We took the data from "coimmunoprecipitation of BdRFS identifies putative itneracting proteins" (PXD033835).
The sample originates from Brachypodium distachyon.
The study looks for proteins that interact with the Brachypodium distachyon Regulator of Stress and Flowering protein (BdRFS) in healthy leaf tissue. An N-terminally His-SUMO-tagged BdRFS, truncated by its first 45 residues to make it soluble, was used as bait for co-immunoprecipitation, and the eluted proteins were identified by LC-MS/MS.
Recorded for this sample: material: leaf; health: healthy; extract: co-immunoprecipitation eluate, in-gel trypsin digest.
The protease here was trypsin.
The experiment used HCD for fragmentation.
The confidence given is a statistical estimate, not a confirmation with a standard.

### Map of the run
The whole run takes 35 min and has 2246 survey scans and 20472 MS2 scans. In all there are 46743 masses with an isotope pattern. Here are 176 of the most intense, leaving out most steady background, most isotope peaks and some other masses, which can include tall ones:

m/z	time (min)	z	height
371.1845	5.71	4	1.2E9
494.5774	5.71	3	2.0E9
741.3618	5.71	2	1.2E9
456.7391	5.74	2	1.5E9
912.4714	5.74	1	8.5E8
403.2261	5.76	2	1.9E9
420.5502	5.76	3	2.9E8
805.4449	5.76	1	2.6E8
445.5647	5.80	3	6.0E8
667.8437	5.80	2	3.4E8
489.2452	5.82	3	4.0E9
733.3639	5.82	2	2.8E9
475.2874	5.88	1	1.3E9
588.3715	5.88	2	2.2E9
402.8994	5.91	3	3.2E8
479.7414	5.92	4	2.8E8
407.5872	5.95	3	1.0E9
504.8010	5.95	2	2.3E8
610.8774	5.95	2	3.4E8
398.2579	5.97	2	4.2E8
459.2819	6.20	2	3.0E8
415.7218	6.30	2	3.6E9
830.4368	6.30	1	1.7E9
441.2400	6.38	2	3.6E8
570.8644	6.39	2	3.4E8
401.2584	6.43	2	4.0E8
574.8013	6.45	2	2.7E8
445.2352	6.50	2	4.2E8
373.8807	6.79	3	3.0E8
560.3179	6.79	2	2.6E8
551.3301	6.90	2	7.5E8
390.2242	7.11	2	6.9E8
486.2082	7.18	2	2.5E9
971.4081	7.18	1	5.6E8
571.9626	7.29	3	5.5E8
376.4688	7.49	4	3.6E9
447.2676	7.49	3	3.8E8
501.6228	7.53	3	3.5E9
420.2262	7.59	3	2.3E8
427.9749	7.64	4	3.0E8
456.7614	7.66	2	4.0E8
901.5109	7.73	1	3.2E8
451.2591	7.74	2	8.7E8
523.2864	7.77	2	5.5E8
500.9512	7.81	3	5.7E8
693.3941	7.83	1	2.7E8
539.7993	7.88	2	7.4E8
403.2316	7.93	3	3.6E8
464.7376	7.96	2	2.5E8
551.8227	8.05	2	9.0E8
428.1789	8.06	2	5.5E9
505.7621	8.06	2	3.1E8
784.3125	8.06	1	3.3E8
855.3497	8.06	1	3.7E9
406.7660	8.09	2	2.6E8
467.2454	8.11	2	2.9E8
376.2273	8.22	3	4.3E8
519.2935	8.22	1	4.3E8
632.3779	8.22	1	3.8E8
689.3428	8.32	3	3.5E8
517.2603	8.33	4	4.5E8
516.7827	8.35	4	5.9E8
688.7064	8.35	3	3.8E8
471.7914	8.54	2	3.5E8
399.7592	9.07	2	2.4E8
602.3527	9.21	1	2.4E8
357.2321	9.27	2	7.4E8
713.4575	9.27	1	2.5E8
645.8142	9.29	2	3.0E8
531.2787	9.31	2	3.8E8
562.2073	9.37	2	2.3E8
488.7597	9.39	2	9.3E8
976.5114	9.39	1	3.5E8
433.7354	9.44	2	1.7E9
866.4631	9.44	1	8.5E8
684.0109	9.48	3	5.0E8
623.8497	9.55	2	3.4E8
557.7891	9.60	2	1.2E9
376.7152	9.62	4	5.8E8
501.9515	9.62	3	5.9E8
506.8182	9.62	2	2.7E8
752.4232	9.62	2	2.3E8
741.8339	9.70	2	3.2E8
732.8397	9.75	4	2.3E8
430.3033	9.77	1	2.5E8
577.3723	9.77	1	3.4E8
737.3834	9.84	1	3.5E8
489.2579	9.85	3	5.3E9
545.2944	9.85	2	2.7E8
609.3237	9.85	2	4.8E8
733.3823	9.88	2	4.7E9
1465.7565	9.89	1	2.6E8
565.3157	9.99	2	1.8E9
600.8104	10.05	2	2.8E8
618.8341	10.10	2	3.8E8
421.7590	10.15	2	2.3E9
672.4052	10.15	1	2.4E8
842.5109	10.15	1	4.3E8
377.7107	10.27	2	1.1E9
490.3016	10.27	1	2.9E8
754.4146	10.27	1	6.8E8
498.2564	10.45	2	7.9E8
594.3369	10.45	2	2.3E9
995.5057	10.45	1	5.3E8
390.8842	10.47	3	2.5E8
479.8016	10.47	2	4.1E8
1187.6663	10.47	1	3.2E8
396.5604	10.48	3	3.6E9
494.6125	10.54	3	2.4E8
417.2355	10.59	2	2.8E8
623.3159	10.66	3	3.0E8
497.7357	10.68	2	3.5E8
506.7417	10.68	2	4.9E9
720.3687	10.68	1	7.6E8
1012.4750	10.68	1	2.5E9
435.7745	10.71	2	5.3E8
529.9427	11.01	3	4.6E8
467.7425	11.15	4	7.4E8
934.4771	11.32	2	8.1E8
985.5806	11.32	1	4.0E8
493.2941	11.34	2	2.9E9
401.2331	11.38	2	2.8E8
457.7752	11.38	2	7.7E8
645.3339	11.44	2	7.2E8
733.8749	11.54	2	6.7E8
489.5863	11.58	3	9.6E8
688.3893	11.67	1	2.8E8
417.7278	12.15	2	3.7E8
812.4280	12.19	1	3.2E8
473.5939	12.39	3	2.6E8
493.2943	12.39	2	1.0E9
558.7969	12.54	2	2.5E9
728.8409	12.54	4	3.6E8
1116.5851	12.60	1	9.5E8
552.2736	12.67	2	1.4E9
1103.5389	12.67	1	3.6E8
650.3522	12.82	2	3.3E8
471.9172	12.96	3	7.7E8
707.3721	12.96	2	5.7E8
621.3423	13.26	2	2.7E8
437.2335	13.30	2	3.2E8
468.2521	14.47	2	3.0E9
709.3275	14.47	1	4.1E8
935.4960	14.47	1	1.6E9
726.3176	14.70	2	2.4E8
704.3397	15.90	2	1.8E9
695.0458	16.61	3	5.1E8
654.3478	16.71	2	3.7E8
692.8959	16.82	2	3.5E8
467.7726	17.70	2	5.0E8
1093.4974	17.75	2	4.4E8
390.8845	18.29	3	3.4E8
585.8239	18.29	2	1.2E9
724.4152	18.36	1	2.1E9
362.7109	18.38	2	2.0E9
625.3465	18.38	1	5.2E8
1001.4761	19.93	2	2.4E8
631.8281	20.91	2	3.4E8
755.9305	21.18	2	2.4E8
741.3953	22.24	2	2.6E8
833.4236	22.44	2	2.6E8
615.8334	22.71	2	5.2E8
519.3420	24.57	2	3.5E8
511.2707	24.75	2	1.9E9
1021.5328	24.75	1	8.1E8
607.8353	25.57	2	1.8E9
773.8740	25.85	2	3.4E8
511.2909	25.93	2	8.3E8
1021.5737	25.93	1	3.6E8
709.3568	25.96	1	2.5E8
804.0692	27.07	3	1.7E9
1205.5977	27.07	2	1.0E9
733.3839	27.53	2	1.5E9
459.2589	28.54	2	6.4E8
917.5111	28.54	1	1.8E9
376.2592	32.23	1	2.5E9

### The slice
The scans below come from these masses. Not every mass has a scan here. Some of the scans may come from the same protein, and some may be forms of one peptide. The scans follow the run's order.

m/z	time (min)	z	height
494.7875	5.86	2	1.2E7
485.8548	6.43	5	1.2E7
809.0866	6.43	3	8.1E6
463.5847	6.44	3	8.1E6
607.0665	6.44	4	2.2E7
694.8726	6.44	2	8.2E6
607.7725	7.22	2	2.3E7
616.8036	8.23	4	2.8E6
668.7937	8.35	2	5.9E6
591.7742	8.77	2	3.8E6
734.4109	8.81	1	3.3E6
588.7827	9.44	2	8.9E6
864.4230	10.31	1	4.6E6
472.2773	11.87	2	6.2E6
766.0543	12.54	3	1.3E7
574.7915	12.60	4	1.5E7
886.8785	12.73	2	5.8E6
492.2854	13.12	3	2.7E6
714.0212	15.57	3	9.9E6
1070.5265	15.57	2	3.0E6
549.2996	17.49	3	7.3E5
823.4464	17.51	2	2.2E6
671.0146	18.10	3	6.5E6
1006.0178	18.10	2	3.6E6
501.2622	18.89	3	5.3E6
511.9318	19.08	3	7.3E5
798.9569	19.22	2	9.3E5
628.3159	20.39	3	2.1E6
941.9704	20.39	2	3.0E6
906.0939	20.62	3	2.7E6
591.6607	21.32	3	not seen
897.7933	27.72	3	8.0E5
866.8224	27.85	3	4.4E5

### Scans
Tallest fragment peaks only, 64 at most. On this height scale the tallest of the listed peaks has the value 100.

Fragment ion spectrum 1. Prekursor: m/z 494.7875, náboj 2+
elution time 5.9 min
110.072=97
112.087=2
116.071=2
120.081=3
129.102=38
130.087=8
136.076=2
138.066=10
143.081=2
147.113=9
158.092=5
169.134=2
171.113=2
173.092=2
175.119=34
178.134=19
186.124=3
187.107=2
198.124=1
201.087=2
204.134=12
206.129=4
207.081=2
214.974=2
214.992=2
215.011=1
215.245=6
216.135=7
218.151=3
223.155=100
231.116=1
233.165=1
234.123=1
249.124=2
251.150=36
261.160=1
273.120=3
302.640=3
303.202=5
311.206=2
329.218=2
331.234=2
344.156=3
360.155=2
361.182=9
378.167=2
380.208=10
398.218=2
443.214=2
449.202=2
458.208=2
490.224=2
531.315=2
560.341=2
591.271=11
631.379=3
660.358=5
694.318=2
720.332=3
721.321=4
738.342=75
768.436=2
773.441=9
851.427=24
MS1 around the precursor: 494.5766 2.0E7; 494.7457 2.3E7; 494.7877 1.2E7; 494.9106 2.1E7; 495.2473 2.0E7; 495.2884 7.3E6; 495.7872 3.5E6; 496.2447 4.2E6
Explained peaks:
- y1+ +K, 147.113
- y2+ +A, 218.151
- y3+ +L, 331.234
- y5+ +AE, 531.315
- y6+ +E, 660.358
- y7+ +I, 773.441
- b2+ +SK, 216.135
- b3+ +I, 329.218
- y1-H2O+, 129.102
- y1-NH3+, 130.087
- b2-H2O+, 198.124
- b3-H2O+, 311.206
Likeliest peptide: SKIEAELAK
Est. probability: 0.90
Protein: GF14f protein (LOC100846146, I1IL77)
Probably co-isolated: HIFTEADR (2+), giving y1+ 175.119, b2+ 251.150, y3+ 361.182, b3+ 398.218, y4+ 490.224, y5+ 591.271, y6+ 738.342, y7+ 851.427

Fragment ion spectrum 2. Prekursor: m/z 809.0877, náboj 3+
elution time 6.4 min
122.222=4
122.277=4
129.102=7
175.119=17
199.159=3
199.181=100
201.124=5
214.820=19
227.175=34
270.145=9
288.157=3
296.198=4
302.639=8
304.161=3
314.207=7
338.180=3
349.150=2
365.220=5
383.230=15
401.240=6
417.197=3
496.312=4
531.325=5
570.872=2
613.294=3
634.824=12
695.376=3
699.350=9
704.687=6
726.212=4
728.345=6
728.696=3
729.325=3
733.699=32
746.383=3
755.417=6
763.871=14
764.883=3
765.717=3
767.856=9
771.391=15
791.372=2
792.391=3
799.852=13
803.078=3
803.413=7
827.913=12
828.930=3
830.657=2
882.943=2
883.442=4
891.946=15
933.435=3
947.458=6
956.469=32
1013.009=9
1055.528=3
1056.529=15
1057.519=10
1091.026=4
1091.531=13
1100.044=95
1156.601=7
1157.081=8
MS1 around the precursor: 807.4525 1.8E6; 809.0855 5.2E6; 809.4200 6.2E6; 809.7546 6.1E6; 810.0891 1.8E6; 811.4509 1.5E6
Explained peaks:
- y1+ +R, 175.119
- y5+, 531.325
- y7+ +SH, 755.417
- y10+ +GNE, 1055.528
- y12++ +GR, 634.824
- y13++ +E, 699.350
- y14++ +E, 763.871
- y15++ +K, 827.913
- y16++ +Q, 891.946
- y17++ +E, 956.469
- y18++ +I, 1013.009
- y19++ +S, 1056.529
- y19+++, 704.687
- y20++ +S, 1100.044
- y20+++, 733.699
- b2+ +II, 227.175
- b3+ +S, 314.207
- b4+ +S, 401.240
- b14++, 771.391
- y16-H2O++, 882.943
- y16-NH3++, 883.442
- y17-H2O++, 947.458
- y20-H2O++, 1091.026
- y20-NH3++, 1091.531
- b3-H2O+, 296.198
- b4-H2O+, 383.230
- b5-H2O+, 496.312
- a2+, 199.181
- precursor-H2O+++, 803.078
- precursor-NH3+++, 803.413
- internal IS, 201.124
- internal ISS-H2O, 270.145
- internal ISS, 288.157
- internal SSIE, 417.197
Likeliest peptide: IISSIEQKEEGRGNESHAATIR
Est. probability: 0.99
Protein: GF14f protein (LOC100846146, I1IL77)

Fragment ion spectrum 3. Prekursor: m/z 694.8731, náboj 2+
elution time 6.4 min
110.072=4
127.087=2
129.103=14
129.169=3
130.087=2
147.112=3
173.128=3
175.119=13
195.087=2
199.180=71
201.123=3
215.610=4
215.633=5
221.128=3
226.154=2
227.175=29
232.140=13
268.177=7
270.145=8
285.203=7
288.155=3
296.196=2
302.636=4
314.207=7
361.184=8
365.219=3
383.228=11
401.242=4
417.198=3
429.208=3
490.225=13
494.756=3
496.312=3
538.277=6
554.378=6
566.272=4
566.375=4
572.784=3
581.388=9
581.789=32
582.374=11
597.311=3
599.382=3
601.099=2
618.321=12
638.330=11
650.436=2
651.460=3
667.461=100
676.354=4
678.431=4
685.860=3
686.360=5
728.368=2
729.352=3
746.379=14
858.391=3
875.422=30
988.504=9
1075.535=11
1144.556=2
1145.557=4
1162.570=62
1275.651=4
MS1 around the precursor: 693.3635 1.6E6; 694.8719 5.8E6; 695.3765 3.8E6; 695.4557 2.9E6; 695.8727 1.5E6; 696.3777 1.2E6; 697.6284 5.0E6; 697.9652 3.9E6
Compared with scan 2, the neutral mass is about 1036.51 Da lighter. The peaks in common include scan 2's b2+, b3+, b4+ and y1+. Moved by the same mass, divided by the ion's charge: that scan's y18++ to 494.756 (y8++ here), y19++ to 538.277 (y9++ here), y20++ to 581.789 (y10++ here).
Explained peaks:
- y1+ +R, 175.119
- y2+ +G, 232.140
- y3+ +E, 361.184
- y4+ +E, 490.225
- y5+ +K, 618.321
- y6+ +Q, 746.379
- y7+ +E, 875.422
- y8+ +I, 988.504
- y8++, 494.756
- y9+ +S, 1075.535
- y9++, 538.277
- y10+ +S, 1162.570
- y10++, 581.789
- y11+ +I, 1275.651
- y11++, 638.330
- b2+ +II, 227.175
- b3+ +S, 314.207
- b4+ +S, 401.242
- y6-H2O+, 728.368
- y6-NH3+, 729.352
- y7-NH3+, 858.391
- y7-H2O++, 429.208
- y10-H2O+, 1144.556
- y10-H2O++, 572.784
- b3-H2O+, 296.196
- b4-H2O+, 383.228
- b5-H2O+, 496.312
- a2+, 199.180
- precursor-NH3++, 686.360
- internal IS-CO, 173.128
- internal IS, 201.123
- internal ISS-H2O, 270.145
- internal ISS, 288.155
- internal SSIE, 417.198
Likeliest peptide: IISSIEQKEEGR
Est. probability: 0.99
Protein: GF14f protein (LOC100846146, I1IL77)

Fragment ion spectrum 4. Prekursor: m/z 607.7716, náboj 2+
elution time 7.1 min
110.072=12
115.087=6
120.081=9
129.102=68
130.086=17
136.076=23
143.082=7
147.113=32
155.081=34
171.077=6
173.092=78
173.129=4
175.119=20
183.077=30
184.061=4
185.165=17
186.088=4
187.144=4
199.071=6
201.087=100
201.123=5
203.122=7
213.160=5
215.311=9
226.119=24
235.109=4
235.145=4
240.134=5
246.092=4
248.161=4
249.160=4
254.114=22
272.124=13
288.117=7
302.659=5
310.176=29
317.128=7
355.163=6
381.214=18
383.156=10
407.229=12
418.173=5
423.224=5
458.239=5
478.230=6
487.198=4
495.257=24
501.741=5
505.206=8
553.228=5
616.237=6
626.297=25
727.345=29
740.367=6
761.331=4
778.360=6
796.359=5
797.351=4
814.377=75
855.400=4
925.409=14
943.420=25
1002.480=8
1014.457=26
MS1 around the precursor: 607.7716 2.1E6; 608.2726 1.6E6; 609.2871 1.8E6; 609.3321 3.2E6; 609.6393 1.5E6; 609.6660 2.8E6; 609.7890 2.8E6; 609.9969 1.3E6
Explained peaks:
- y1+ +K, 147.113
- y2+ +Y, 310.176
- y3+ +A, 381.214
- y4+ +N, 495.257
- y5+ +M, 626.297
- y6+ +T, 727.345
- y7+ +S, 814.377
- y8+ +E, 943.420
- y9+ +A, 1014.457
- b2+ +EA, 201.087
- b3+ +A, 272.124
- y1-H2O+, 129.102
- y1-NH3+, 130.086
- y4-NH3+, 478.230
- y7-NH3+, 797.351
- y8-H2O+, 925.409
- b2-H2O+, 183.077
- b3-H2O+, 254.114
- b4-H2O+, 383.156
- a2+, 173.092
- internal AA-CO, 115.087
- internal AA, 143.082
- internal NA, 186.088
- internal AY, 235.109
- internal MN, 246.092
- internal AES, 288.117
- internal MNA, 317.128
- internal TMNA, 418.173
- immonium Y, 136.076
Likeliest peptide: EAAESTMNAYK
Est. probability: 0.99
Protein: GF14f protein (LOC100846146, I1IL77)

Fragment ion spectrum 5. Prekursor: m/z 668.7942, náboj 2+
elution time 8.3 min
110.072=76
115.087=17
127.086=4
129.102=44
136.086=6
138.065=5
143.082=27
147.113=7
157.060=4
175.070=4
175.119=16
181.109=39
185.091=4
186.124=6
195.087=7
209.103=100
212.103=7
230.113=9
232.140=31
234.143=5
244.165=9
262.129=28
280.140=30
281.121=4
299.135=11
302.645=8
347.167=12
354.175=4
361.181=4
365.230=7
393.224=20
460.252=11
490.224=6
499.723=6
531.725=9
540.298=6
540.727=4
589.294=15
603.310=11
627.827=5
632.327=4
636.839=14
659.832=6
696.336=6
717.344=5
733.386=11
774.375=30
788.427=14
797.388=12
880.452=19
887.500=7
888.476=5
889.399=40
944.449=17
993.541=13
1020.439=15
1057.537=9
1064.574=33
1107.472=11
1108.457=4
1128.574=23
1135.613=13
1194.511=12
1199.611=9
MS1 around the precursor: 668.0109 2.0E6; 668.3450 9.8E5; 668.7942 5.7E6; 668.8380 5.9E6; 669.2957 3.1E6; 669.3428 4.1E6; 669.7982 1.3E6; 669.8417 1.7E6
Explained peaks:
- y1+ +R, 175.119
- y2+ +G, 232.140
- y3+ +D, 347.167
- y4+ +L, 460.252
- y5+ +E, 589.294
- y7+ +GQ, 774.375
- y8+ +D, 889.399
- y9+ +M, 1020.439
- y10+ +S, 1107.472
- y11+ +S, 1194.511
- b2+ +AA, 143.082
- b3+ +S, 230.113
- b3-H2O+, 212.103
- b4-H2O+, 299.135
- a2+, 115.087
Likeliest peptide: AASSMDGQELDGR
Est. probability: 0.99
Protein: RRM domain-containing protein (LOC100840808, I1HUJ9)
Probably co-isolated: HAALFTSTVM(ox)SR (2+), giving b2+ 209.103, b3+ 280.140, b4+ 393.224, y6+ 696.336, y8+ 944.449, y9+ 1057.537, y10+ 1128.574, y11+ 1199.611

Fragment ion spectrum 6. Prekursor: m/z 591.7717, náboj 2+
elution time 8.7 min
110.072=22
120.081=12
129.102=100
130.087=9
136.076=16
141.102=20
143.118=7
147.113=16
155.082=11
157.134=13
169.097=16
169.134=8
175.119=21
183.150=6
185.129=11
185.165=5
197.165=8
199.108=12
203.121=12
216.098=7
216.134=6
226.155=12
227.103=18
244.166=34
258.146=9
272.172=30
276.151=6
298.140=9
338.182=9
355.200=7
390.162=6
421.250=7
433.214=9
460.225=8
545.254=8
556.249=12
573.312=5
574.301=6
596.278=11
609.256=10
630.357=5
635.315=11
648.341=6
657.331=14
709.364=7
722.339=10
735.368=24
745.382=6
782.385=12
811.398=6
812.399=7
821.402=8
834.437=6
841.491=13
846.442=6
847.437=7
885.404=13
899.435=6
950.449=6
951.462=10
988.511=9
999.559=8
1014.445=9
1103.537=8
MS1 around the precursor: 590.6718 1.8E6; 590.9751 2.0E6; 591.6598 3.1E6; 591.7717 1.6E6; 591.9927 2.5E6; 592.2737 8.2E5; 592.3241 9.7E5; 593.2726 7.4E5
Explained peaks:
- y1+ +K, 147.113
- y5+, 609.256
- y6+ +L, 722.339
- y7+ +Y, 885.404
- y8+ +E, 1014.445
- y9++ +P, 556.249
- b2+ +AP, 169.097
- b3+ +E, 298.140
- y1-H2O+, 129.102
- y1-NH3+, 130.087
- y2-H2O+, 258.146
- y5-CH4SO+, 545.254
- y7-CH4SO+, 821.402
- y8-CH4SO+, 950.449
- a2+, 141.102
- immonium Y, 136.076
Likeliest peptide: APEYLAM(ox)DEK
Est. probability: 0.99
Protein: DJ-1/PfpI domain-containing protein (LOC100841497, I1J382)
Probably co-isolated: KLVNSKDGPVSFEQPK (3+), giving y2+ 244.166, y6+ 735.368, y7+ 834.437, y9+ 988.511, y10+ 1103.537

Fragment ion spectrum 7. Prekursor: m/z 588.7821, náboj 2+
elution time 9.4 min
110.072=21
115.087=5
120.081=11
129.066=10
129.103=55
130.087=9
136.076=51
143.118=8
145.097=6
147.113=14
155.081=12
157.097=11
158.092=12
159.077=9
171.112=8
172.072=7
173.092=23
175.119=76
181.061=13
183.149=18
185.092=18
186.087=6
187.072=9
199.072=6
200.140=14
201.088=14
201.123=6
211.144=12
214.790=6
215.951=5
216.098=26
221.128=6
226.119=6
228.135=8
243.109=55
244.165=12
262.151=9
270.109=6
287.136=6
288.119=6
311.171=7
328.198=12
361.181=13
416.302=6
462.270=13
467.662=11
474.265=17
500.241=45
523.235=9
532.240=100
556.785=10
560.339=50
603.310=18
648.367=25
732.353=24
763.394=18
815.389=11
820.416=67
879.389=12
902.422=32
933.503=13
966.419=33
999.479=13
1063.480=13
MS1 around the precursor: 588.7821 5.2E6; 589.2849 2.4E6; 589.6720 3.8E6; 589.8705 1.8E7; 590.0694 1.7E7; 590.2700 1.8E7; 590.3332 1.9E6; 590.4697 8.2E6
Explained peaks:
- y1+ +R, 175.119
- y3+ +AD, 361.181
- y4+ +I, 474.265
- y5+ +E, 603.310
- y6+ +E, 732.353
- y7+ +M(ox), 879.389
- y8+ +S, 966.419
- y9+ +P, 1063.480
- y9++, 532.240
- b2+ +IP, 211.144
- y1-NH3+, 158.092
- y8-CH4SO+, 902.422
- y9-CH4SO+, 999.479
- y9-CH4SO++, 500.241
- y9-H2O++, 523.235
- a2+, 183.149
- precursor-CH4SO++, 556.785
Likeliest peptide: IPSM(ox)EEIADR
Est. probability: 0.99
Protein: 5-methyltetrahydropteroyltriglutamate--homocysteine S-methyltransferase (LOC100837608, I1IG93)
Probably co-isolated: AGNLGDSVTVSR (2+), giving b2+ 129.066, b3+ 243.109, y2+ 262.151, y4+ 462.270, y6+ 648.367, y7+ 763.394, b9+ 815.389, y8+ 820.416, y9+ 933.503

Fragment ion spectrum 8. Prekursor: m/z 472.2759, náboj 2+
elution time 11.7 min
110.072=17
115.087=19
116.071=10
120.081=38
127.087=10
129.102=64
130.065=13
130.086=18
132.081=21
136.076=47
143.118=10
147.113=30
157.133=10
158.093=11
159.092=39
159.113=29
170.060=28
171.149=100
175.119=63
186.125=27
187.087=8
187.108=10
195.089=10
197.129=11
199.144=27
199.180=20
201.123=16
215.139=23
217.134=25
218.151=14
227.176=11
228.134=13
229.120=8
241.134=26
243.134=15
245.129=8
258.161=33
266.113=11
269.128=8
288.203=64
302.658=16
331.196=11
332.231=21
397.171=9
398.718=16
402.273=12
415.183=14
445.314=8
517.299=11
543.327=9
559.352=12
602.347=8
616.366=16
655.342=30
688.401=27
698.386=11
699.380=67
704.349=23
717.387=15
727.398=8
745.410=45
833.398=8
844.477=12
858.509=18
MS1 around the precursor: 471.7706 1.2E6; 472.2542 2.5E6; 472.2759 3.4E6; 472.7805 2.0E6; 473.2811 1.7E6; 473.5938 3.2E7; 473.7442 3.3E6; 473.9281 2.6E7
Explained peaks:
- y1+ +K, 147.113
- y2+ +A, 218.151
- y4+ +AL, 402.273
- y5+ +N(deam), 517.299
- y6+ +V, 616.366
- y7+ +E, 745.410
- y8+ +V, 844.477
- b2+ +VV, 199.144
- y1-H2O+, 129.102
- y1-NH3+, 130.086
- y2-NH3+, 201.123
- y7-H2O+, 727.398
- a2+, 171.149
- internal EVN(deam)A, 415.183
Likeliest peptide: VVEVN(deam)ALAK
Est. probability: 0.99
Protein: 5-methyltetrahydropteroyltriglutamate--homocysteine S-methyltransferase (LOC100837608, I1IG93)

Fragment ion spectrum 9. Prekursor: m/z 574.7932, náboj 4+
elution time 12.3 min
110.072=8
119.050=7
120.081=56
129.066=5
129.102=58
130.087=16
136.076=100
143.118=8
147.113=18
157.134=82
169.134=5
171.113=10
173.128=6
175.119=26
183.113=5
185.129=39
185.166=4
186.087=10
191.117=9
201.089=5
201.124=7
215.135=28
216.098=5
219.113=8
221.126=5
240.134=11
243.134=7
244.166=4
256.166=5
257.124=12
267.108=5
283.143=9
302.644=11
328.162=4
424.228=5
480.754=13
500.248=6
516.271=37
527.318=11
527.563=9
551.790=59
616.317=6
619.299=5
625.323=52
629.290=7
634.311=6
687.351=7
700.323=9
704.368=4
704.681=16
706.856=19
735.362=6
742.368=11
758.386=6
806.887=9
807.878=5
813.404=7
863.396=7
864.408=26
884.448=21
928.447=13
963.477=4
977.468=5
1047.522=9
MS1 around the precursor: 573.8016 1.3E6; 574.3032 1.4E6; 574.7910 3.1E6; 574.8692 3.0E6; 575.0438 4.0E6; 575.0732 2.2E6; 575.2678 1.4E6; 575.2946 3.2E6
Explained peaks:
- y1+ +R, 175.119
- y6+, 704.368
- y9++ +NAA, 480.754
- y10++ +A, 516.271
- y11++ +A, 551.790
- y12++ +F, 625.323
- y13++ +Y, 706.856
- y14++ +A, 742.368
- y15++ +E, 806.887
- y16++ +D, 864.408
- y17++ +K, 928.447
- y17+++, 619.299
- y20+++ +AGQ, 704.681
- b2+ +AL, 185.129
- b3+ +A, 256.166
- b8+, 813.404
- b9+ +A, 884.448
- b10+ +Y, 1047.522
- y5-NH3+, 616.317
- y6-NH3+, 687.351
- y7-NH3+, 758.386
- a2+, 157.134
- internal AG, 129.066
- internal GQ, 186.087
- internal FA-CO, 191.117
- internal EA, 201.089
- internal QS, 216.098
- internal FA, 219.113
- internal AGQ, 257.124
- internal AANA, 328.162
- immonium F, 120.081
- immonium Y, 136.076
Likeliest peptide: ALAGQKDEAYFAANAAAQSSRR
Est. probability: 0.99
Protein: 5-methyltetrahydropteroyltriglutamate--homocysteine S-methyltransferase (LOC100837608, I1IG93)

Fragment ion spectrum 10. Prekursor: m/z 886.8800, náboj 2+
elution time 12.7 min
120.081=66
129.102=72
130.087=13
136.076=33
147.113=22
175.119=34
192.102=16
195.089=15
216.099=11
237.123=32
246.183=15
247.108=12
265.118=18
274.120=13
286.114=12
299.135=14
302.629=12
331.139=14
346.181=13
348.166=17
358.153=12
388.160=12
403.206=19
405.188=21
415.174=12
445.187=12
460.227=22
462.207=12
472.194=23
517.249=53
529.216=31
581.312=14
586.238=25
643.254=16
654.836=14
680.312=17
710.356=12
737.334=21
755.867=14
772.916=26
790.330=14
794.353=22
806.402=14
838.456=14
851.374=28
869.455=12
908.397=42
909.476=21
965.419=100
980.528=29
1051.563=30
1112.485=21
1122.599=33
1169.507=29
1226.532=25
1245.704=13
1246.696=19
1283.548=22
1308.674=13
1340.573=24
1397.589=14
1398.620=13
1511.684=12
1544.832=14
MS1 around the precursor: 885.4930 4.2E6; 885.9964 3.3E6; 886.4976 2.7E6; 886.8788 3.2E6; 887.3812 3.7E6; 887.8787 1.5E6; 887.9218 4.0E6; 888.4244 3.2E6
Explained peaks:
- y1+ +R, 175.119
- y4+ +GGG, 346.181
- y5+ +G, 403.206
- y6+ +G, 460.227
- y7+ +G, 517.249
- y8+ +Y, 680.312
- y9+ +G, 737.334
- y10+ +G, 794.353
- y11+ +G, 851.374
- y12+ +G, 908.397
- y13+ +G, 965.419
- y14+ +F, 1112.485
- y15+ +G, 1169.507
- y16+ +G, 1226.532
- y17+ +G, 1283.548
- y18+ +G, 1340.573
- y19+ +G, 1397.589
- b5-H2O+, 358.153
- b6-H2O+, 415.174
- b7-H2O+, 472.194
- b8-H2O+, 529.216
- b9-H2O+, 586.238
- b10-H2O+, 643.254
- b11-H2O+, 790.330
- immonium F, 120.081
- immonium Y, 136.076
Likeliest peptide: GGFGGGGGGGFGGGGGYGGGGGGR
Est. probability: 0.99
Protein: RRM domain-containing protein (LOC100840808, I1HUJ9)

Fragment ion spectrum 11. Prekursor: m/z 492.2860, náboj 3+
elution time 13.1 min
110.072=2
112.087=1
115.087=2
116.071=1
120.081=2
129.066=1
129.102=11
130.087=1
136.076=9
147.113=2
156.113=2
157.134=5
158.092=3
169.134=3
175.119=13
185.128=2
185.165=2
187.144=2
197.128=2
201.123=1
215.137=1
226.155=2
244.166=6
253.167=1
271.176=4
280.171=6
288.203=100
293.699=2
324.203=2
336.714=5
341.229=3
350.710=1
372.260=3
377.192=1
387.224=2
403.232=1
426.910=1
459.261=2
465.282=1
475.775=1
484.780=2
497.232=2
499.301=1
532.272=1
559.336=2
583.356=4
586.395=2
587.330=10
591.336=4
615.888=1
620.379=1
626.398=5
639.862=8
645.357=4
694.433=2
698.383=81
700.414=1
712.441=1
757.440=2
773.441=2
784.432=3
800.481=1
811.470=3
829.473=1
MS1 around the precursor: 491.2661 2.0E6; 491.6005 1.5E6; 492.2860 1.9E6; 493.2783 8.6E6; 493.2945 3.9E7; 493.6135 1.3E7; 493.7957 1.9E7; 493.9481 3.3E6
Explained peaks:
- y1+ +R, 175.119
- y2+ +L, 288.203
- y4+ +NP, 499.301
- y10++, 591.336
- y11++ +P, 639.862
- y11+++, 426.910
- y12+++ +P, 459.261
- b2+ +VP, 197.128
- y1-NH3+, 158.092
- y2-NH3+, 271.176
- a2+, 169.134
- immonium R-NH3, 112.087
Likeliest peptide: VPPPQDTLKNPLR
Est. probability: 0.40
Close rivals: something unlisted (0.60)
Protein: Translation factor GUF1 homolog, chloroplastic (LOC100822659, I1HXE1), if the peptide is right

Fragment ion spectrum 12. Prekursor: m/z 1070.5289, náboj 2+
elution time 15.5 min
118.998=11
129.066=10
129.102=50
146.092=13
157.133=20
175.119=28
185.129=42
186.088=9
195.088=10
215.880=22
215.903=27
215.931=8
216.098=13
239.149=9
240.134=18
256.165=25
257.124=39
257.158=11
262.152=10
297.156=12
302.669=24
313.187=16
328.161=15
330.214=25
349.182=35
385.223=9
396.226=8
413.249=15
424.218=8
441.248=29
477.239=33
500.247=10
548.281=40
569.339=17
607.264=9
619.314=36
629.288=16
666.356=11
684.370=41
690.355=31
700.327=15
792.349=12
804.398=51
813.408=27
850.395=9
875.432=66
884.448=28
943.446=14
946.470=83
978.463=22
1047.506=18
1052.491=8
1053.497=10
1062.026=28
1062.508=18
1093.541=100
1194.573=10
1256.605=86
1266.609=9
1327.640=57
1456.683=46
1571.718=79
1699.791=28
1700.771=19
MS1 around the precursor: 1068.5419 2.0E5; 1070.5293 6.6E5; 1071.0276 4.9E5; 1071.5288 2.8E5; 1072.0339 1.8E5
Against scan 9, this peptide measures about 156.10 Da lighter. Recurring here: that scan's b2+, b3+, b8+, b9+, b10+ and y1+. Moved by the same mass, divided by the ion's charge: scan 9's y6+ to 548.281 (y5+ here), y17++ to 850.395 (y16++ here).
Explained peaks:
- y1+ +R, 175.119
- y2+ +S, 262.152
- y3+ +S, 349.182
- y4+ +Q, 477.239
- y5+ +A, 548.281
- y6+ +A, 619.314
- y7+ +A, 690.355
- y8+ +N, 804.398
- y9+ +A, 875.432
- y10+ +A, 946.470
- y11+ +F, 1093.541
- y12+ +Y, 1256.605
- y13+ +A, 1327.640
- y14+ +E, 1456.683
- y15+ +D, 1571.718
- y16+ +K, 1699.791
- y16++, 850.395
- y19++ +AGQ, 978.463
- b2+ +AL, 185.129
- b3+ +A, 256.165
- b4+ +G, 313.187
- b5+ +Q, 441.248
- b6+ +K, 569.339
- b7+ +D, 684.370
- b8+ +E, 813.408
- b9+ +A, 884.448
- b10+ +Y, 1047.506
- b11+ +F, 1194.573
- b5-NH3+, 424.218
- b7-H2O+, 666.356
- a2+, 157.133
- a5+, 413.249
- precursor-NH3++, 1062.026
- internal AG, 129.066
- internal GQ, 186.088
- internal QS, 216.098
- internal AGQ, 257.124
- internal AANA, 328.161
Likeliest peptide: ALAGQKDEAYFAANAAAQSSR
Est. probability: 0.99
Protein: 5-methyltetrahydropteroyltriglutamate--homocysteine S-methyltransferase (LOC100837608, I1IG93)

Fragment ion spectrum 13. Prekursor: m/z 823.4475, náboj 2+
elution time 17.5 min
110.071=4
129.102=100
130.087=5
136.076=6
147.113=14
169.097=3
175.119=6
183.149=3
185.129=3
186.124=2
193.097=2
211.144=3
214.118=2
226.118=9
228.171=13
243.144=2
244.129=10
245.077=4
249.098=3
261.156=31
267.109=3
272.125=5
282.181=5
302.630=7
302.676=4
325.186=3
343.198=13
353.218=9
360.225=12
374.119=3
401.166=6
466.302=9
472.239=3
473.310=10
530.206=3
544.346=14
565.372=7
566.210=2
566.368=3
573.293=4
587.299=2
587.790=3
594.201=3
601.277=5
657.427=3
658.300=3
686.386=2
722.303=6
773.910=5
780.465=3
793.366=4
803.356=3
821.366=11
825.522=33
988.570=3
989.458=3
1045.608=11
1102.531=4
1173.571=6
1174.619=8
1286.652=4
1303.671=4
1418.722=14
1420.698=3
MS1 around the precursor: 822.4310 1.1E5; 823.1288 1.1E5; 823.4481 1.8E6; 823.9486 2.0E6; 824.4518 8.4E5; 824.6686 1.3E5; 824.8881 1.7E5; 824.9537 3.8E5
Explained peaks:
- y1+ +K, 147.113
- y2+ +N, 261.156
- y3+ +V, 360.225
- y4+ +L, 473.310
- y5+ +A, 544.346
- y6+ +I, 657.427
- y8+ +PA, 825.522
- y9+ +Y, 988.570
- y10+ +G, 1045.608
- y12+ +EE, 1303.671
- y13+ +D, 1418.722
- y14++ +K, 773.910
- b2+ +VK, 228.171
- b3+ +D, 343.198
- b4+ +E, 472.239
- b5+ +E, 601.277
- b6+ +G, 658.300
- b7+ +Y, 821.366
- b9+ +PA, 989.458
- b10+ +I, 1102.531
- b11+ +A, 1173.571
- b11++, 587.299
- b12+ +L, 1286.652
- y1-H2O+, 129.102
- y1-NH3+, 130.087
- y2-H2O+, 243.144
- y2-NH3+, 244.129
- b2-NH3+, 211.144
- b3-H2O+, 325.186
- b7-H2O+, 803.356
- internal PA, 169.097
- internal AI, 185.129
- internal VN-CO, 186.124
- internal VN, 214.118
- internal DE, 245.077
- internal PAI, 282.181
- internal PAIA, 353.218
- internal DEE, 374.119
- internal PAIAL, 466.302
- internal PAIALV, 565.372
- immonium Y, 136.076
Likeliest peptide: VKDEEGYPAIALVNK
Est. probability: 0.99
Protein: PH domain-containing protein (LOC100824481, I1HC41)

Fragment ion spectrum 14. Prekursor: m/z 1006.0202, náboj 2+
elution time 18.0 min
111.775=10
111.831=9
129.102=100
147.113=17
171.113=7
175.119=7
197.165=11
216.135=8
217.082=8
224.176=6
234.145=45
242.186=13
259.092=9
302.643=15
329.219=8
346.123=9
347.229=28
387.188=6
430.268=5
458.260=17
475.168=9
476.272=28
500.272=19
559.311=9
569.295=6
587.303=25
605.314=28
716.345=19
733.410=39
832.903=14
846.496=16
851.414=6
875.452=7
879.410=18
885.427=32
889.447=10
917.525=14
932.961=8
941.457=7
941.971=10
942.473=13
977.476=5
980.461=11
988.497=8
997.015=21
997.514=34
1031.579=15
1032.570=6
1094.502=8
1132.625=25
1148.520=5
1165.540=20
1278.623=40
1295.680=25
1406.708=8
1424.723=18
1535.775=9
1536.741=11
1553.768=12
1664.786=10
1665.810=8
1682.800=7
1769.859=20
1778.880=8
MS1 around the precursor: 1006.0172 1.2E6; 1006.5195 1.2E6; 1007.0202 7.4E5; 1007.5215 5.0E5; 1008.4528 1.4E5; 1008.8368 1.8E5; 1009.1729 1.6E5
Explained peaks:
- y1+ +K, 147.113
- y2+ +S, 234.145
- y3+ +I, 347.229
- y4+ +E, 476.272
- y5+ +E, 605.314
- y6+ +K, 733.410
- y7+ +I, 846.496
- y8+ +A, 917.525
- y9+ +N, 1031.579
- y10+ +T, 1132.625
- y11+ +Y, 1295.680
- y12+ +E, 1424.723
- y13+ +E, 1553.768
- y14+ +E, 1682.800
- y15+ +S, 1769.859
- y15++, 885.427
- y16++ +I, 941.971
- b2+ +KI, 242.186
- b3+ +S, 329.219
- b4+ +E, 458.260
- b5+ +E, 587.303
- b6+ +E, 716.345
- b7+ +Y, 879.410
- b8+ +T, 980.461
- b9+ +N, 1094.502
- b10+ +A, 1165.540
- b11+ +I, 1278.623
- b12+ +K, 1406.708
- b13+ +E, 1535.775
- b14+ +E, 1664.786
- b14++, 832.903
- b15++ +I, 889.447
- b16++ +S, 932.961
- y1-H2O+, 129.102
- y2-H2O+, 216.135
- y13-NH3+, 1536.741
- b2-H2O+, 224.176
- b5-H2O+, 569.295
- b10-NH3+, 1148.520
- a4+, 430.268
- a5+, 559.311
- a7+, 851.414
- precursor-H2O++, 997.015
- precursor-NH3++, 997.514
- internal SE, 217.082
- internal EE, 259.092
- internal SEE, 346.123
- internal KEE, 387.188
- internal SEEE, 475.168
- internal IKEE, 500.272
- y16++ 13C, 942.473
Likeliest peptide: KISEEEYTNAIKEEISK
Est. probability: 0.99
Protein: 5-methyltetrahydropteroyltriglutamate--homocysteine S-methyltransferase (LOC100837608, I1IG93)

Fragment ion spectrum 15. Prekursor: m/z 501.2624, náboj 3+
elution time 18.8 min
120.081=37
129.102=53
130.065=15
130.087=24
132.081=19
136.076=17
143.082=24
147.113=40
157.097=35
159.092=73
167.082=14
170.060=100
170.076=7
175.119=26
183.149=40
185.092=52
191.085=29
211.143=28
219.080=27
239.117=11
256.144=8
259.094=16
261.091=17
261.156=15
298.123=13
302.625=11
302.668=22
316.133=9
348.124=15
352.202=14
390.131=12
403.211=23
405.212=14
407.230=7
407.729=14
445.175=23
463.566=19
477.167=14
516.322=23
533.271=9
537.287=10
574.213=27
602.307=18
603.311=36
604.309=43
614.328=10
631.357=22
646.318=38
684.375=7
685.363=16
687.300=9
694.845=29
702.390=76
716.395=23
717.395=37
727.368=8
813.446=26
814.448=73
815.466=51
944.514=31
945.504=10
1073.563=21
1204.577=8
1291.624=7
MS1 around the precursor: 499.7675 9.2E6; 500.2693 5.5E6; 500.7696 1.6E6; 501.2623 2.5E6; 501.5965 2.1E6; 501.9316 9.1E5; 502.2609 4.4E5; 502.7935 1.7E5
Compared with scan 7, the neutral mass is about 325.22 Da heavier. Shared peaks include that scan's b2+. Moved by the same mass, divided by the ion's charge: that scan's y8+ to 1291.624 (y11+ here), y9++ to 694.845 (y12++ here).
Explained peaks:
- y1+ +K, 147.113
- y2+ +N, 261.156
- y4+ +RV, 516.322
- y5+ +D, 631.357
- y6+ +A, 702.390
- y7+ +I, 815.466
- y8+ +E, 944.514
- y9+ +E, 1073.563
- y9++, 537.287
- y10+ +M, 1204.577
- y11+ +S, 1291.624
- y11++, 646.318
- y12++ +P, 694.845
- y12+++, 463.566
- b2+ +IP, 211.143
- b6+, 687.300
- y1-H2O+, 129.102
- y1-NH3+, 130.087
- y5-NH3+, 614.328
- y6-H2O+, 684.375
- y6-NH3+, 685.363
- a2+, 183.149
- internal PSM-H2O, 298.123
- internal PSM, 316.133
- internal SME, 348.124
- internal MEE, 390.131
- internal PSME, 445.175
- internal SMEE, 477.167
- internal PSMEE, 574.213
Likeliest peptide: IPSMEEIADRVNK
Est. probability: 0.99
Protein: 5-methyltetrahydropteroyltriglutamate--homocysteine S-methyltransferase (LOC100837608, I1IG93)

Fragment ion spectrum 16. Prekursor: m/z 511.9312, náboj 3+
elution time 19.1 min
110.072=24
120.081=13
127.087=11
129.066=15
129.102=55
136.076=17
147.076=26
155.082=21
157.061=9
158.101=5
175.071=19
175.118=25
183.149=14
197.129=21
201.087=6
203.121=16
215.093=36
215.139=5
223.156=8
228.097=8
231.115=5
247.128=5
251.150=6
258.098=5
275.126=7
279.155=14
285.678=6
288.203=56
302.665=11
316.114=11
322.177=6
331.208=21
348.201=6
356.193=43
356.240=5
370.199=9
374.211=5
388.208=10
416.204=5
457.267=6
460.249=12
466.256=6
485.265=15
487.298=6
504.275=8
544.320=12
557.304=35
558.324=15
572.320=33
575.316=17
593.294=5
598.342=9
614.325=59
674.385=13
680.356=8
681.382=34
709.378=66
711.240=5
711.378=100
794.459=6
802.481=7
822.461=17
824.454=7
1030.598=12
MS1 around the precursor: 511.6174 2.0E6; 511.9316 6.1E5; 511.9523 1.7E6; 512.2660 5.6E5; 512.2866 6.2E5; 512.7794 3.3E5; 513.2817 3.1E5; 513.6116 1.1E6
Explained peaks:
- y1+ +R, 175.118
- y2+ +L, 288.203
- y4+ +TD, 504.275
- y5+ +A, 575.316
- y6+ +V, 674.385
- y7+ +K, 802.481
- y8++ +E, 466.256
- y12++, 680.356
- b2+ +SS, 175.071
- y5-H2O+, 557.304
- y5-H2O++, 279.155
- y8-H2O++, 457.267
- b2-H2O+, 157.061
- b3-H2O+, 228.097
- a2+, 147.076
- internal AED, 316.114
Likeliest peptide: SSAEDLEKVATDLR
Est. probability: 0.99
Protein: 5-methyltetrahydropteroyltriglutamate--homocysteine S-methyltransferase (LOC100837608, I1IG93)

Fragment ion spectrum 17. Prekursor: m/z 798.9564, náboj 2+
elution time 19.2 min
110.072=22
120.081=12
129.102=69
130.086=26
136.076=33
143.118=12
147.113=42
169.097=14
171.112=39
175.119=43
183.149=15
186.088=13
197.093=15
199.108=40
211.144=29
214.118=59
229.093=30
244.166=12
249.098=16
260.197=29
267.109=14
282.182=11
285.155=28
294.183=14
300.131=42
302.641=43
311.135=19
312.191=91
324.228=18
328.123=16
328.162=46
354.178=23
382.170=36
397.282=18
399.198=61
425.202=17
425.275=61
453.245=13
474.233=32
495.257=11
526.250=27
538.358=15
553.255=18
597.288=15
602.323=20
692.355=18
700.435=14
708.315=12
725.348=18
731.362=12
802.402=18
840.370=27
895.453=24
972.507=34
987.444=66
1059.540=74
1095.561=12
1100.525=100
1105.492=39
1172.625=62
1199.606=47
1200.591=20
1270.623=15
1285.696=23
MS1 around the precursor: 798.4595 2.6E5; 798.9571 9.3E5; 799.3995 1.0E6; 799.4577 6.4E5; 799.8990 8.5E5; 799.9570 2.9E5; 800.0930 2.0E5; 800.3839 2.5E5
Explained peaks:
- y1+ +R, 175.119
- y4+ +PSD, 474.233
- y5+ +K, 602.323
- y6+ +E, 731.362
- y7+ +A, 802.402
- y9+ +GL, 972.507
- y10+ +S, 1059.540
- y11+ +I, 1172.625
- y12+ +I, 1285.696
- b2+ +TP, 199.108
- b3+ +L, 312.191
- b4+ +I, 425.275
- b5+ +I, 538.358
- b3-H2O+, 294.183
- a2+, 171.112
- a4+, 397.282
- internal PLI, 324.228
Likeliest peptide: TPLIISGLAEKPSDR
Est. probability: 0.99
Protein: Protein translocase subunit SecA (LOC100841935, I1HF07)

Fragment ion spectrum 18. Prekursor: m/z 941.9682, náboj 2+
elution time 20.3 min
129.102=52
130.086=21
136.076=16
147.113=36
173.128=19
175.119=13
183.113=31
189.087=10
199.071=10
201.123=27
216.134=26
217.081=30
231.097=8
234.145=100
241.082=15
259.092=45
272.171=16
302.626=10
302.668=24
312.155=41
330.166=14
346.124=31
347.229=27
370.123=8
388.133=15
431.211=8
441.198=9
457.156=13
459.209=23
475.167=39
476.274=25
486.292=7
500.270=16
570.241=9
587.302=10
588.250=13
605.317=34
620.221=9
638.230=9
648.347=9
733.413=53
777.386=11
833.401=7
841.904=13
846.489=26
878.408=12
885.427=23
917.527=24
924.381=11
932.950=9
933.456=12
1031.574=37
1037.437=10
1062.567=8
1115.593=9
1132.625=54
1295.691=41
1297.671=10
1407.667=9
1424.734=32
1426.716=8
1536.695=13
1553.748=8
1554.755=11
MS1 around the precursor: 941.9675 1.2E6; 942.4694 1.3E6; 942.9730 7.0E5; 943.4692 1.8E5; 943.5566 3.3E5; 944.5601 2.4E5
Relative to scan 14, this peptide measures about 128.10 Da lighter. Shared peaks include scan 14's y7+, y8+, y9+, y10+, y11+, y12+, y13+ and y15++. Shifted by that mass: that scan's b5+ to 459.209 (b4+ here), b6+ to 588.250 (b5+ here), b10+ to 1037.437 (b9+ here), b13+ to 1407.667 (b12+ here), b14+ to 1536.695 (b13+ here).
Explained peaks:
- y1+ +K, 147.113
- y2+ +S, 234.145
- y3+ +I, 347.229
- y4+ +E, 476.274
- y5+ +E, 605.317
- y6+ +K, 733.413
- y7+ +I, 846.489
- y8+ +A, 917.527
- y9+ +N, 1031.574
- y10+ +T, 1132.625
- y11+ +Y, 1295.691
- y11++, 648.347
- y12+ +E, 1424.734
- y13+ +E, 1553.748
- y13++, 777.386
- y14++ +E, 841.904
- y15++ +S, 885.427
- b2+ +IS, 201.123
- b3+ +E, 330.166
- b4+ +E, 459.209
- b5+ +E, 588.250
- b9+, 1037.437
- b12+ +IKE, 1407.667
- b13+ +E, 1536.695
- y1-H2O+, 129.102
- y1-NH3+, 130.086
- y2-H2O+, 216.134
- y5-H2O+, 587.302
- y10-NH3+, 1115.593
- y14-NH3++, 833.401
- b2-H2O+, 183.113
- b3-H2O+, 312.155
- b4-H2O+, 441.198
- b5-H2O+, 570.241
- a2+, 173.128
- a4+, 431.211
- precursor-H2O++, 932.950
- precursor-NH3++, 933.456
- internal SE-CO, 189.087
- internal SE-H2O, 199.071
- internal SE, 217.081
- internal EE-CO, 231.097
- internal EE-H2O, 241.082
- internal EE, 259.092
- internal SEE, 346.124
- internal EEE-H2O, 370.123
- internal EEE, 388.133
- internal SEEE, 475.167
- internal IKEE, 500.270
- immonium Y, 136.076
- y13+ 13C, 1554.755
Likeliest peptide: ISEEEYTNAIKEEISK
Est. probability: 0.99
Protein: 5-methyltetrahydropteroyltriglutamate--homocysteine S-methyltransferase (LOC100837608, I1IG93)

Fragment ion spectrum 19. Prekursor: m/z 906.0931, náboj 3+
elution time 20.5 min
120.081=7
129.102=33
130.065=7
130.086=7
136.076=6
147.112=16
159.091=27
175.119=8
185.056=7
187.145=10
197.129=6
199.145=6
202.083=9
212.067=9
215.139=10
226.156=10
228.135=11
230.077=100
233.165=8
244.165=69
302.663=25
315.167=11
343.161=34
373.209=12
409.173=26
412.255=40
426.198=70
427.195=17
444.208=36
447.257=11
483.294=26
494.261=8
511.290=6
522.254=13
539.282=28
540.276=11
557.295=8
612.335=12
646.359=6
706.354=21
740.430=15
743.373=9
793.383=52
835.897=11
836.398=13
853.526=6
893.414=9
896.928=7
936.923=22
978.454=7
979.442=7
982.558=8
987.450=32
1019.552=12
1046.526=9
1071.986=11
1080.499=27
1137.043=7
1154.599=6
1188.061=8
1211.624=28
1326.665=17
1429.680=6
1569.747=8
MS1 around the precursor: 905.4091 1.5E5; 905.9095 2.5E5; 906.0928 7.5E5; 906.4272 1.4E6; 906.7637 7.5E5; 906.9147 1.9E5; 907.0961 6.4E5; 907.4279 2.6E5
Explained peaks:
- y1+ +K, 147.112
- y2+ +P, 244.165
- y4+ +PA, 412.255
- y5+ +A, 483.294
- y6+ +E, 612.335
- y7+ +K, 740.430
- y9+ +EI, 982.558
- y11+ +GD, 1154.599
- y12+ +G, 1211.624
- y13+ +D, 1326.665
- y15+ +NE, 1569.747
- y16++ +T, 835.897
- y17++ +D, 893.414
- y18++ +S, 936.923
- y19++ +T, 987.450
- y20++ +W, 1080.499
- y21++ +L, 1137.043
- b2+ +DN, 230.077
- b3+ +L, 343.161
- b4+ +T, 444.208
- b5+ +L, 557.295
- b6+ +W, 743.373
- y1-H2O+, 129.102
- y1-NH3+, 130.086
- y2-H2O+, 226.156
- y19-H2O++, 978.454
- y20-NH3++, 1071.986
- b2-H2O+, 212.067
- b4-H2O+, 426.198
- b5-H2O+, 539.282
- a2+, 202.083
- a3+, 315.167
- internal LT-CO, 187.145
- internal LT-H2O, 197.129
- internal LT, 215.139
- internal NL, 228.135
- immonium W, 159.091
- y16++ 13C, 836.398
Likeliest peptide: DNLTLWTSDTNEDGGDEIKEAPAPK
Est. probability: 0.99
Protein: GF14f protein (LOC100846146, I1IL77)

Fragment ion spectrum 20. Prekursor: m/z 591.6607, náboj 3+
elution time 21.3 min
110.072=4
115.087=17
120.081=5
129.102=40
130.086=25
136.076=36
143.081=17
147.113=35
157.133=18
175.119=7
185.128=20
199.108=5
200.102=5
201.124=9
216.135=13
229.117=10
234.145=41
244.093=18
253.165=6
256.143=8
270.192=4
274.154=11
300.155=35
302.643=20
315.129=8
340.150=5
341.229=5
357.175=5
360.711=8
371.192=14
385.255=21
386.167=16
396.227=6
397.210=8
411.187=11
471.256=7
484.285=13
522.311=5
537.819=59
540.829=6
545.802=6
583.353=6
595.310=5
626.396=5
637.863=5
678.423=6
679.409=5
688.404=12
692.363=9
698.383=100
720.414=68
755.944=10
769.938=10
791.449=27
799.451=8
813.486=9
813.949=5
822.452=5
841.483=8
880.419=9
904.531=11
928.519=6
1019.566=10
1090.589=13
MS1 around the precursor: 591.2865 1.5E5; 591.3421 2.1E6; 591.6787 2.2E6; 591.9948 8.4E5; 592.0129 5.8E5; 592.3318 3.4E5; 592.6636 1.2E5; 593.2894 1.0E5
Explained peaks:
- y1+ +R, 175.119
- y3+ +PI, 385.255
- y4+ +H, 522.311
- y6+ +PT, 720.414
- y6++, 360.711
- y7+ +A, 791.449
- y7++, 396.227
- y8+ +L, 904.531
- y9+ +D, 1019.566
- y10+ +A, 1090.589
- y10++, 545.802
- y12++ +AL, 637.863
- b2+ +AA, 143.081
- b4+ +QD, 386.167
- y2-H2O+, 270.192
- a2+, 115.087
- internal DIA, 300.155
- internal AQD, 315.129
- internal QDI, 357.175
- internal ALAD, 371.192
- internal DLAP, 397.210
- immonium H, 110.072
Likeliest peptide: AAQDIALADLAPTHPIR
Est. probability: 0.99
Protein: GF14f protein (LOC100846146, I1IL77)

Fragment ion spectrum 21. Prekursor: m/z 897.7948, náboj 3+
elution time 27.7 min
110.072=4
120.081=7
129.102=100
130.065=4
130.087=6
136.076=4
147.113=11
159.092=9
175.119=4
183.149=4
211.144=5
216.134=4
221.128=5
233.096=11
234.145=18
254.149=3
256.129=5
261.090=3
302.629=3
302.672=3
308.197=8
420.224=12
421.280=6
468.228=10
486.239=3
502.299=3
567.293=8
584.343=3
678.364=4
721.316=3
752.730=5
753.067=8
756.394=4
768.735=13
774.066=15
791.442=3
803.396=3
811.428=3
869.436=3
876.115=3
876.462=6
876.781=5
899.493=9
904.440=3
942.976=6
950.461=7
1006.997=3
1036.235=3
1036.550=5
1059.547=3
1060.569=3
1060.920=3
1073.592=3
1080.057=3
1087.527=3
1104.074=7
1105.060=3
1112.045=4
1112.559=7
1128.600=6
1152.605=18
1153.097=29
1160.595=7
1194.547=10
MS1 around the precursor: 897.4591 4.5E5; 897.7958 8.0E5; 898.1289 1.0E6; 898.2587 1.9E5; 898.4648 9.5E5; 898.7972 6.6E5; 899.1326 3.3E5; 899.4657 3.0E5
Explained peaks:
- y1+ +K, 147.113
- y2+ +S, 234.145
- y3+ +W, 420.224
- y4+ +F, 567.293
- y19++, 1104.074
- y20++ +P, 1152.605
- y20+++, 768.735
- y21+++ +K, 811.428
- y1-H2O+, 129.102
- y1-NH3+, 130.087
- y2-H2O+, 216.134
- b4-NH3+, 468.228
- b6-NH3+, 678.364
- b7-NH3+, 791.442
- internal PPI, 308.197
- internal PPII, 421.280
- internal PPIIY, 584.343
- immonium F, 120.081
- immonium Y, 136.076
- immonium W, 159.092
- y20++ 13C, 1153.097
Likeliest peptide: C(cam)VKPPIIYGDVSRPNPMTVFWSK
Est. probability: 0.90
Protein: 5-methyltetrahydropteroyltriglutamate--homocysteine S-methyltransferase (LOC100837608, I1IG93)

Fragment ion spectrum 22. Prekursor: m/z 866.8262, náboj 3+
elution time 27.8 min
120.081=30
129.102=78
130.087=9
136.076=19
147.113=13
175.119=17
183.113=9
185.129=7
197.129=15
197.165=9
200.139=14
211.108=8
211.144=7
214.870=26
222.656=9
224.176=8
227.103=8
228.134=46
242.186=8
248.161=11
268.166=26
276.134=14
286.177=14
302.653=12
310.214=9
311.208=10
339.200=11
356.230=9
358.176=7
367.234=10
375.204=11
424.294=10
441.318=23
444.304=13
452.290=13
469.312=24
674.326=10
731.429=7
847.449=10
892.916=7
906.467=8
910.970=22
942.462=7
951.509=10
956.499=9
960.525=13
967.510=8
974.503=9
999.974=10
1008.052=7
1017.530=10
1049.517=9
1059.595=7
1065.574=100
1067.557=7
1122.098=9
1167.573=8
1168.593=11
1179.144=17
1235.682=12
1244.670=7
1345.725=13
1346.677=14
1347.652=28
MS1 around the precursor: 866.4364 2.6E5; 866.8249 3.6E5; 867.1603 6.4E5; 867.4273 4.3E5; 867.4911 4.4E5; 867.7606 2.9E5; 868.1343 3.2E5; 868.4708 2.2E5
Explained peaks:
- y1+ +R, 175.119
- y3+ +LR, 444.304
- y3++, 222.656
- y16++, 910.970
- y17++ +L, 967.510
- y19++ +PV, 1065.574
- y21++ +NL, 1179.144
- y22++ +L, 1235.682
- b2+ +KL, 242.186
- b3+ +N, 356.230
- b4+ +L, 469.312
- y18-H2O++, 1008.052
- b2-H2O+, 224.176
- b3-NH3+, 339.200
- b4-NH3+, 452.290
- a4+, 441.318
- internal LPV, 310.214
- immonium F, 120.081
Likeliest peptide: KLNLPVLPTTTIGSFPQTMDLRR
Est. probability: 0.90
Protein: a variant or close relative of 5-methyltetrahydropteroyltriglutamate--homocysteine S-methyltransferase (LOC100837608, I1IG93)

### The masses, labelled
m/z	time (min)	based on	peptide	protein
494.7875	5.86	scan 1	SKIEAELAK	GF14f protein (I1IL77)
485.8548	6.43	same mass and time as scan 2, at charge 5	IISSIEQKEEGRGNESHAATIR	GF14f protein (I1IL77)
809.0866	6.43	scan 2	IISSIEQKEEGRGNESHAATIR	GF14f protein (I1IL77)
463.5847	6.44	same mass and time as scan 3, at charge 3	IISSIEQKEEGR	GF14f protein (I1IL77)
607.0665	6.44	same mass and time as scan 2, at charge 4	IISSIEQKEEGRGNESHAATIR	GF14f protein (I1IL77)
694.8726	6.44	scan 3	IISSIEQKEEGR	GF14f protein (I1IL77)
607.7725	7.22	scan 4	EAAESTMNAYK	GF14f protein (I1IL77)
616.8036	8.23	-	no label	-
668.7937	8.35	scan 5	AASSMDGQELDGR	RRM domain-containing protein (I1HUJ9)
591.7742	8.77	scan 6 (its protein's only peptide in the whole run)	APEYLAM(ox)DEK	DJ-1/PfpI domain-containing protein (I1J382) (rests on one peptide)
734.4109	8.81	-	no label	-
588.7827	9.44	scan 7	IPSM(ox)EEIADR	5-methyltetrahydropteroyltriglutamate--homocysteine S-methyltransferase (I1IG93)
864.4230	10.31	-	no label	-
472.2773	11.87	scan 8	VVEVN(deam)ALAK	5-methyltetrahydropteroyltriglutamate--homocysteine S-methyltransferase (I1IG93)
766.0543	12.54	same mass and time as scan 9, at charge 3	ALAGQKDEAYFAANAAAQSSRR	5-methyltetrahydropteroyltriglutamate--homocysteine S-methyltransferase (I1IG93)
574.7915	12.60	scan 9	ALAGQKDEAYFAANAAAQSSRR	5-methyltetrahydropteroyltriglutamate--homocysteine S-methyltransferase (I1IG93)
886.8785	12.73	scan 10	GGFGGGGGGGFGGGGGYGGGGGGR	RRM domain-containing protein (I1HUJ9)
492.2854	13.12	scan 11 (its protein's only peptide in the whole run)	VPPPQDTLKNPLR (only a guess)	Translation factor GUF1 homolog, chloroplastic (I1HXE1), if the peptide is right (rests on one peptide)
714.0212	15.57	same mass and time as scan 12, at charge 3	ALAGQKDEAYFAANAAAQSSR	5-methyltetrahydropteroyltriglutamate--homocysteine S-methyltransferase (I1IG93)
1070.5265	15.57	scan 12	ALAGQKDEAYFAANAAAQSSR	5-methyltetrahydropteroyltriglutamate--homocysteine S-methyltransferase (I1IG93)
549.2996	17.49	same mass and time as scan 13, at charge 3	VKDEEGYPAIALVNK	PH domain-containing protein (I1HC41)
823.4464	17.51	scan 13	VKDEEGYPAIALVNK	PH domain-containing protein (I1HC41)
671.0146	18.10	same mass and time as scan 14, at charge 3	KISEEEYTNAIKEEISK	5-methyltetrahydropteroyltriglutamate--homocysteine S-methyltransferase (I1IG93)
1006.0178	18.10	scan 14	KISEEEYTNAIKEEISK	5-methyltetrahydropteroyltriglutamate--homocysteine S-methyltransferase (I1IG93)
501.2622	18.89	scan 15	IPSMEEIADRVNK	5-methyltetrahydropteroyltriglutamate--homocysteine S-methyltransferase (I1IG93)
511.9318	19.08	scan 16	SSAEDLEKVATDLR	5-methyltetrahydropteroyltriglutamate--homocysteine S-methyltransferase (I1IG93)
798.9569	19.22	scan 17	TPLIISGLAEKPSDR	Protein translocase subunit SecA (I1HF07)
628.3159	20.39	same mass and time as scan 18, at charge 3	ISEEEYTNAIKEEISK	5-methyltetrahydropteroyltriglutamate--homocysteine S-methyltransferase (I1IG93)
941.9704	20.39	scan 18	ISEEEYTNAIKEEISK	5-methyltetrahydropteroyltriglutamate--homocysteine S-methyltransferase (I1IG93)
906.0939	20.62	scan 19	DNLTLWTSDTNEDGGDEIKEAPAPK	GF14f protein (I1IL77)
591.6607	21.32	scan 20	AAQDIALADLAPTHPIR	GF14f protein (I1IL77)
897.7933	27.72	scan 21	C(cam)VKPPIIYGDVSRPNPMTVFWSK	5-methyltetrahydropteroyltriglutamate--homocysteine S-methyltransferase (I1IG93)
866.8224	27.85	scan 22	KLNLPVLPTTTIGSFPQTMDLRR	a variant or close relative of 5-methyltetrahydropteroyltriglutamate--homocysteine S-methyltransferase (I1IG93)

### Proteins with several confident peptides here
- Scans 1, 2, 3, 4, 19 and 20: 6 peptides of GF14f protein (LOC100846146, I1IL77). These scans cover residues 72-93, 97-105, 153-180 and 236-260 of its 266 residues.
- Scans 5 and 10: 2 peptides of RRM domain-containing protein (LOC100840808, I1HUJ9). These scans cover residues 94-106 and 123-146 of its 156 residues.
- Scans 7, 8, 9, 12, 14, 15, 16, 18, 21 and 22: 10 peptides of 5-methyltetrahydropteroyltriglutamate--homocysteine S-methyltransferase (LOC100837608, I1IG93) or of its close relatives.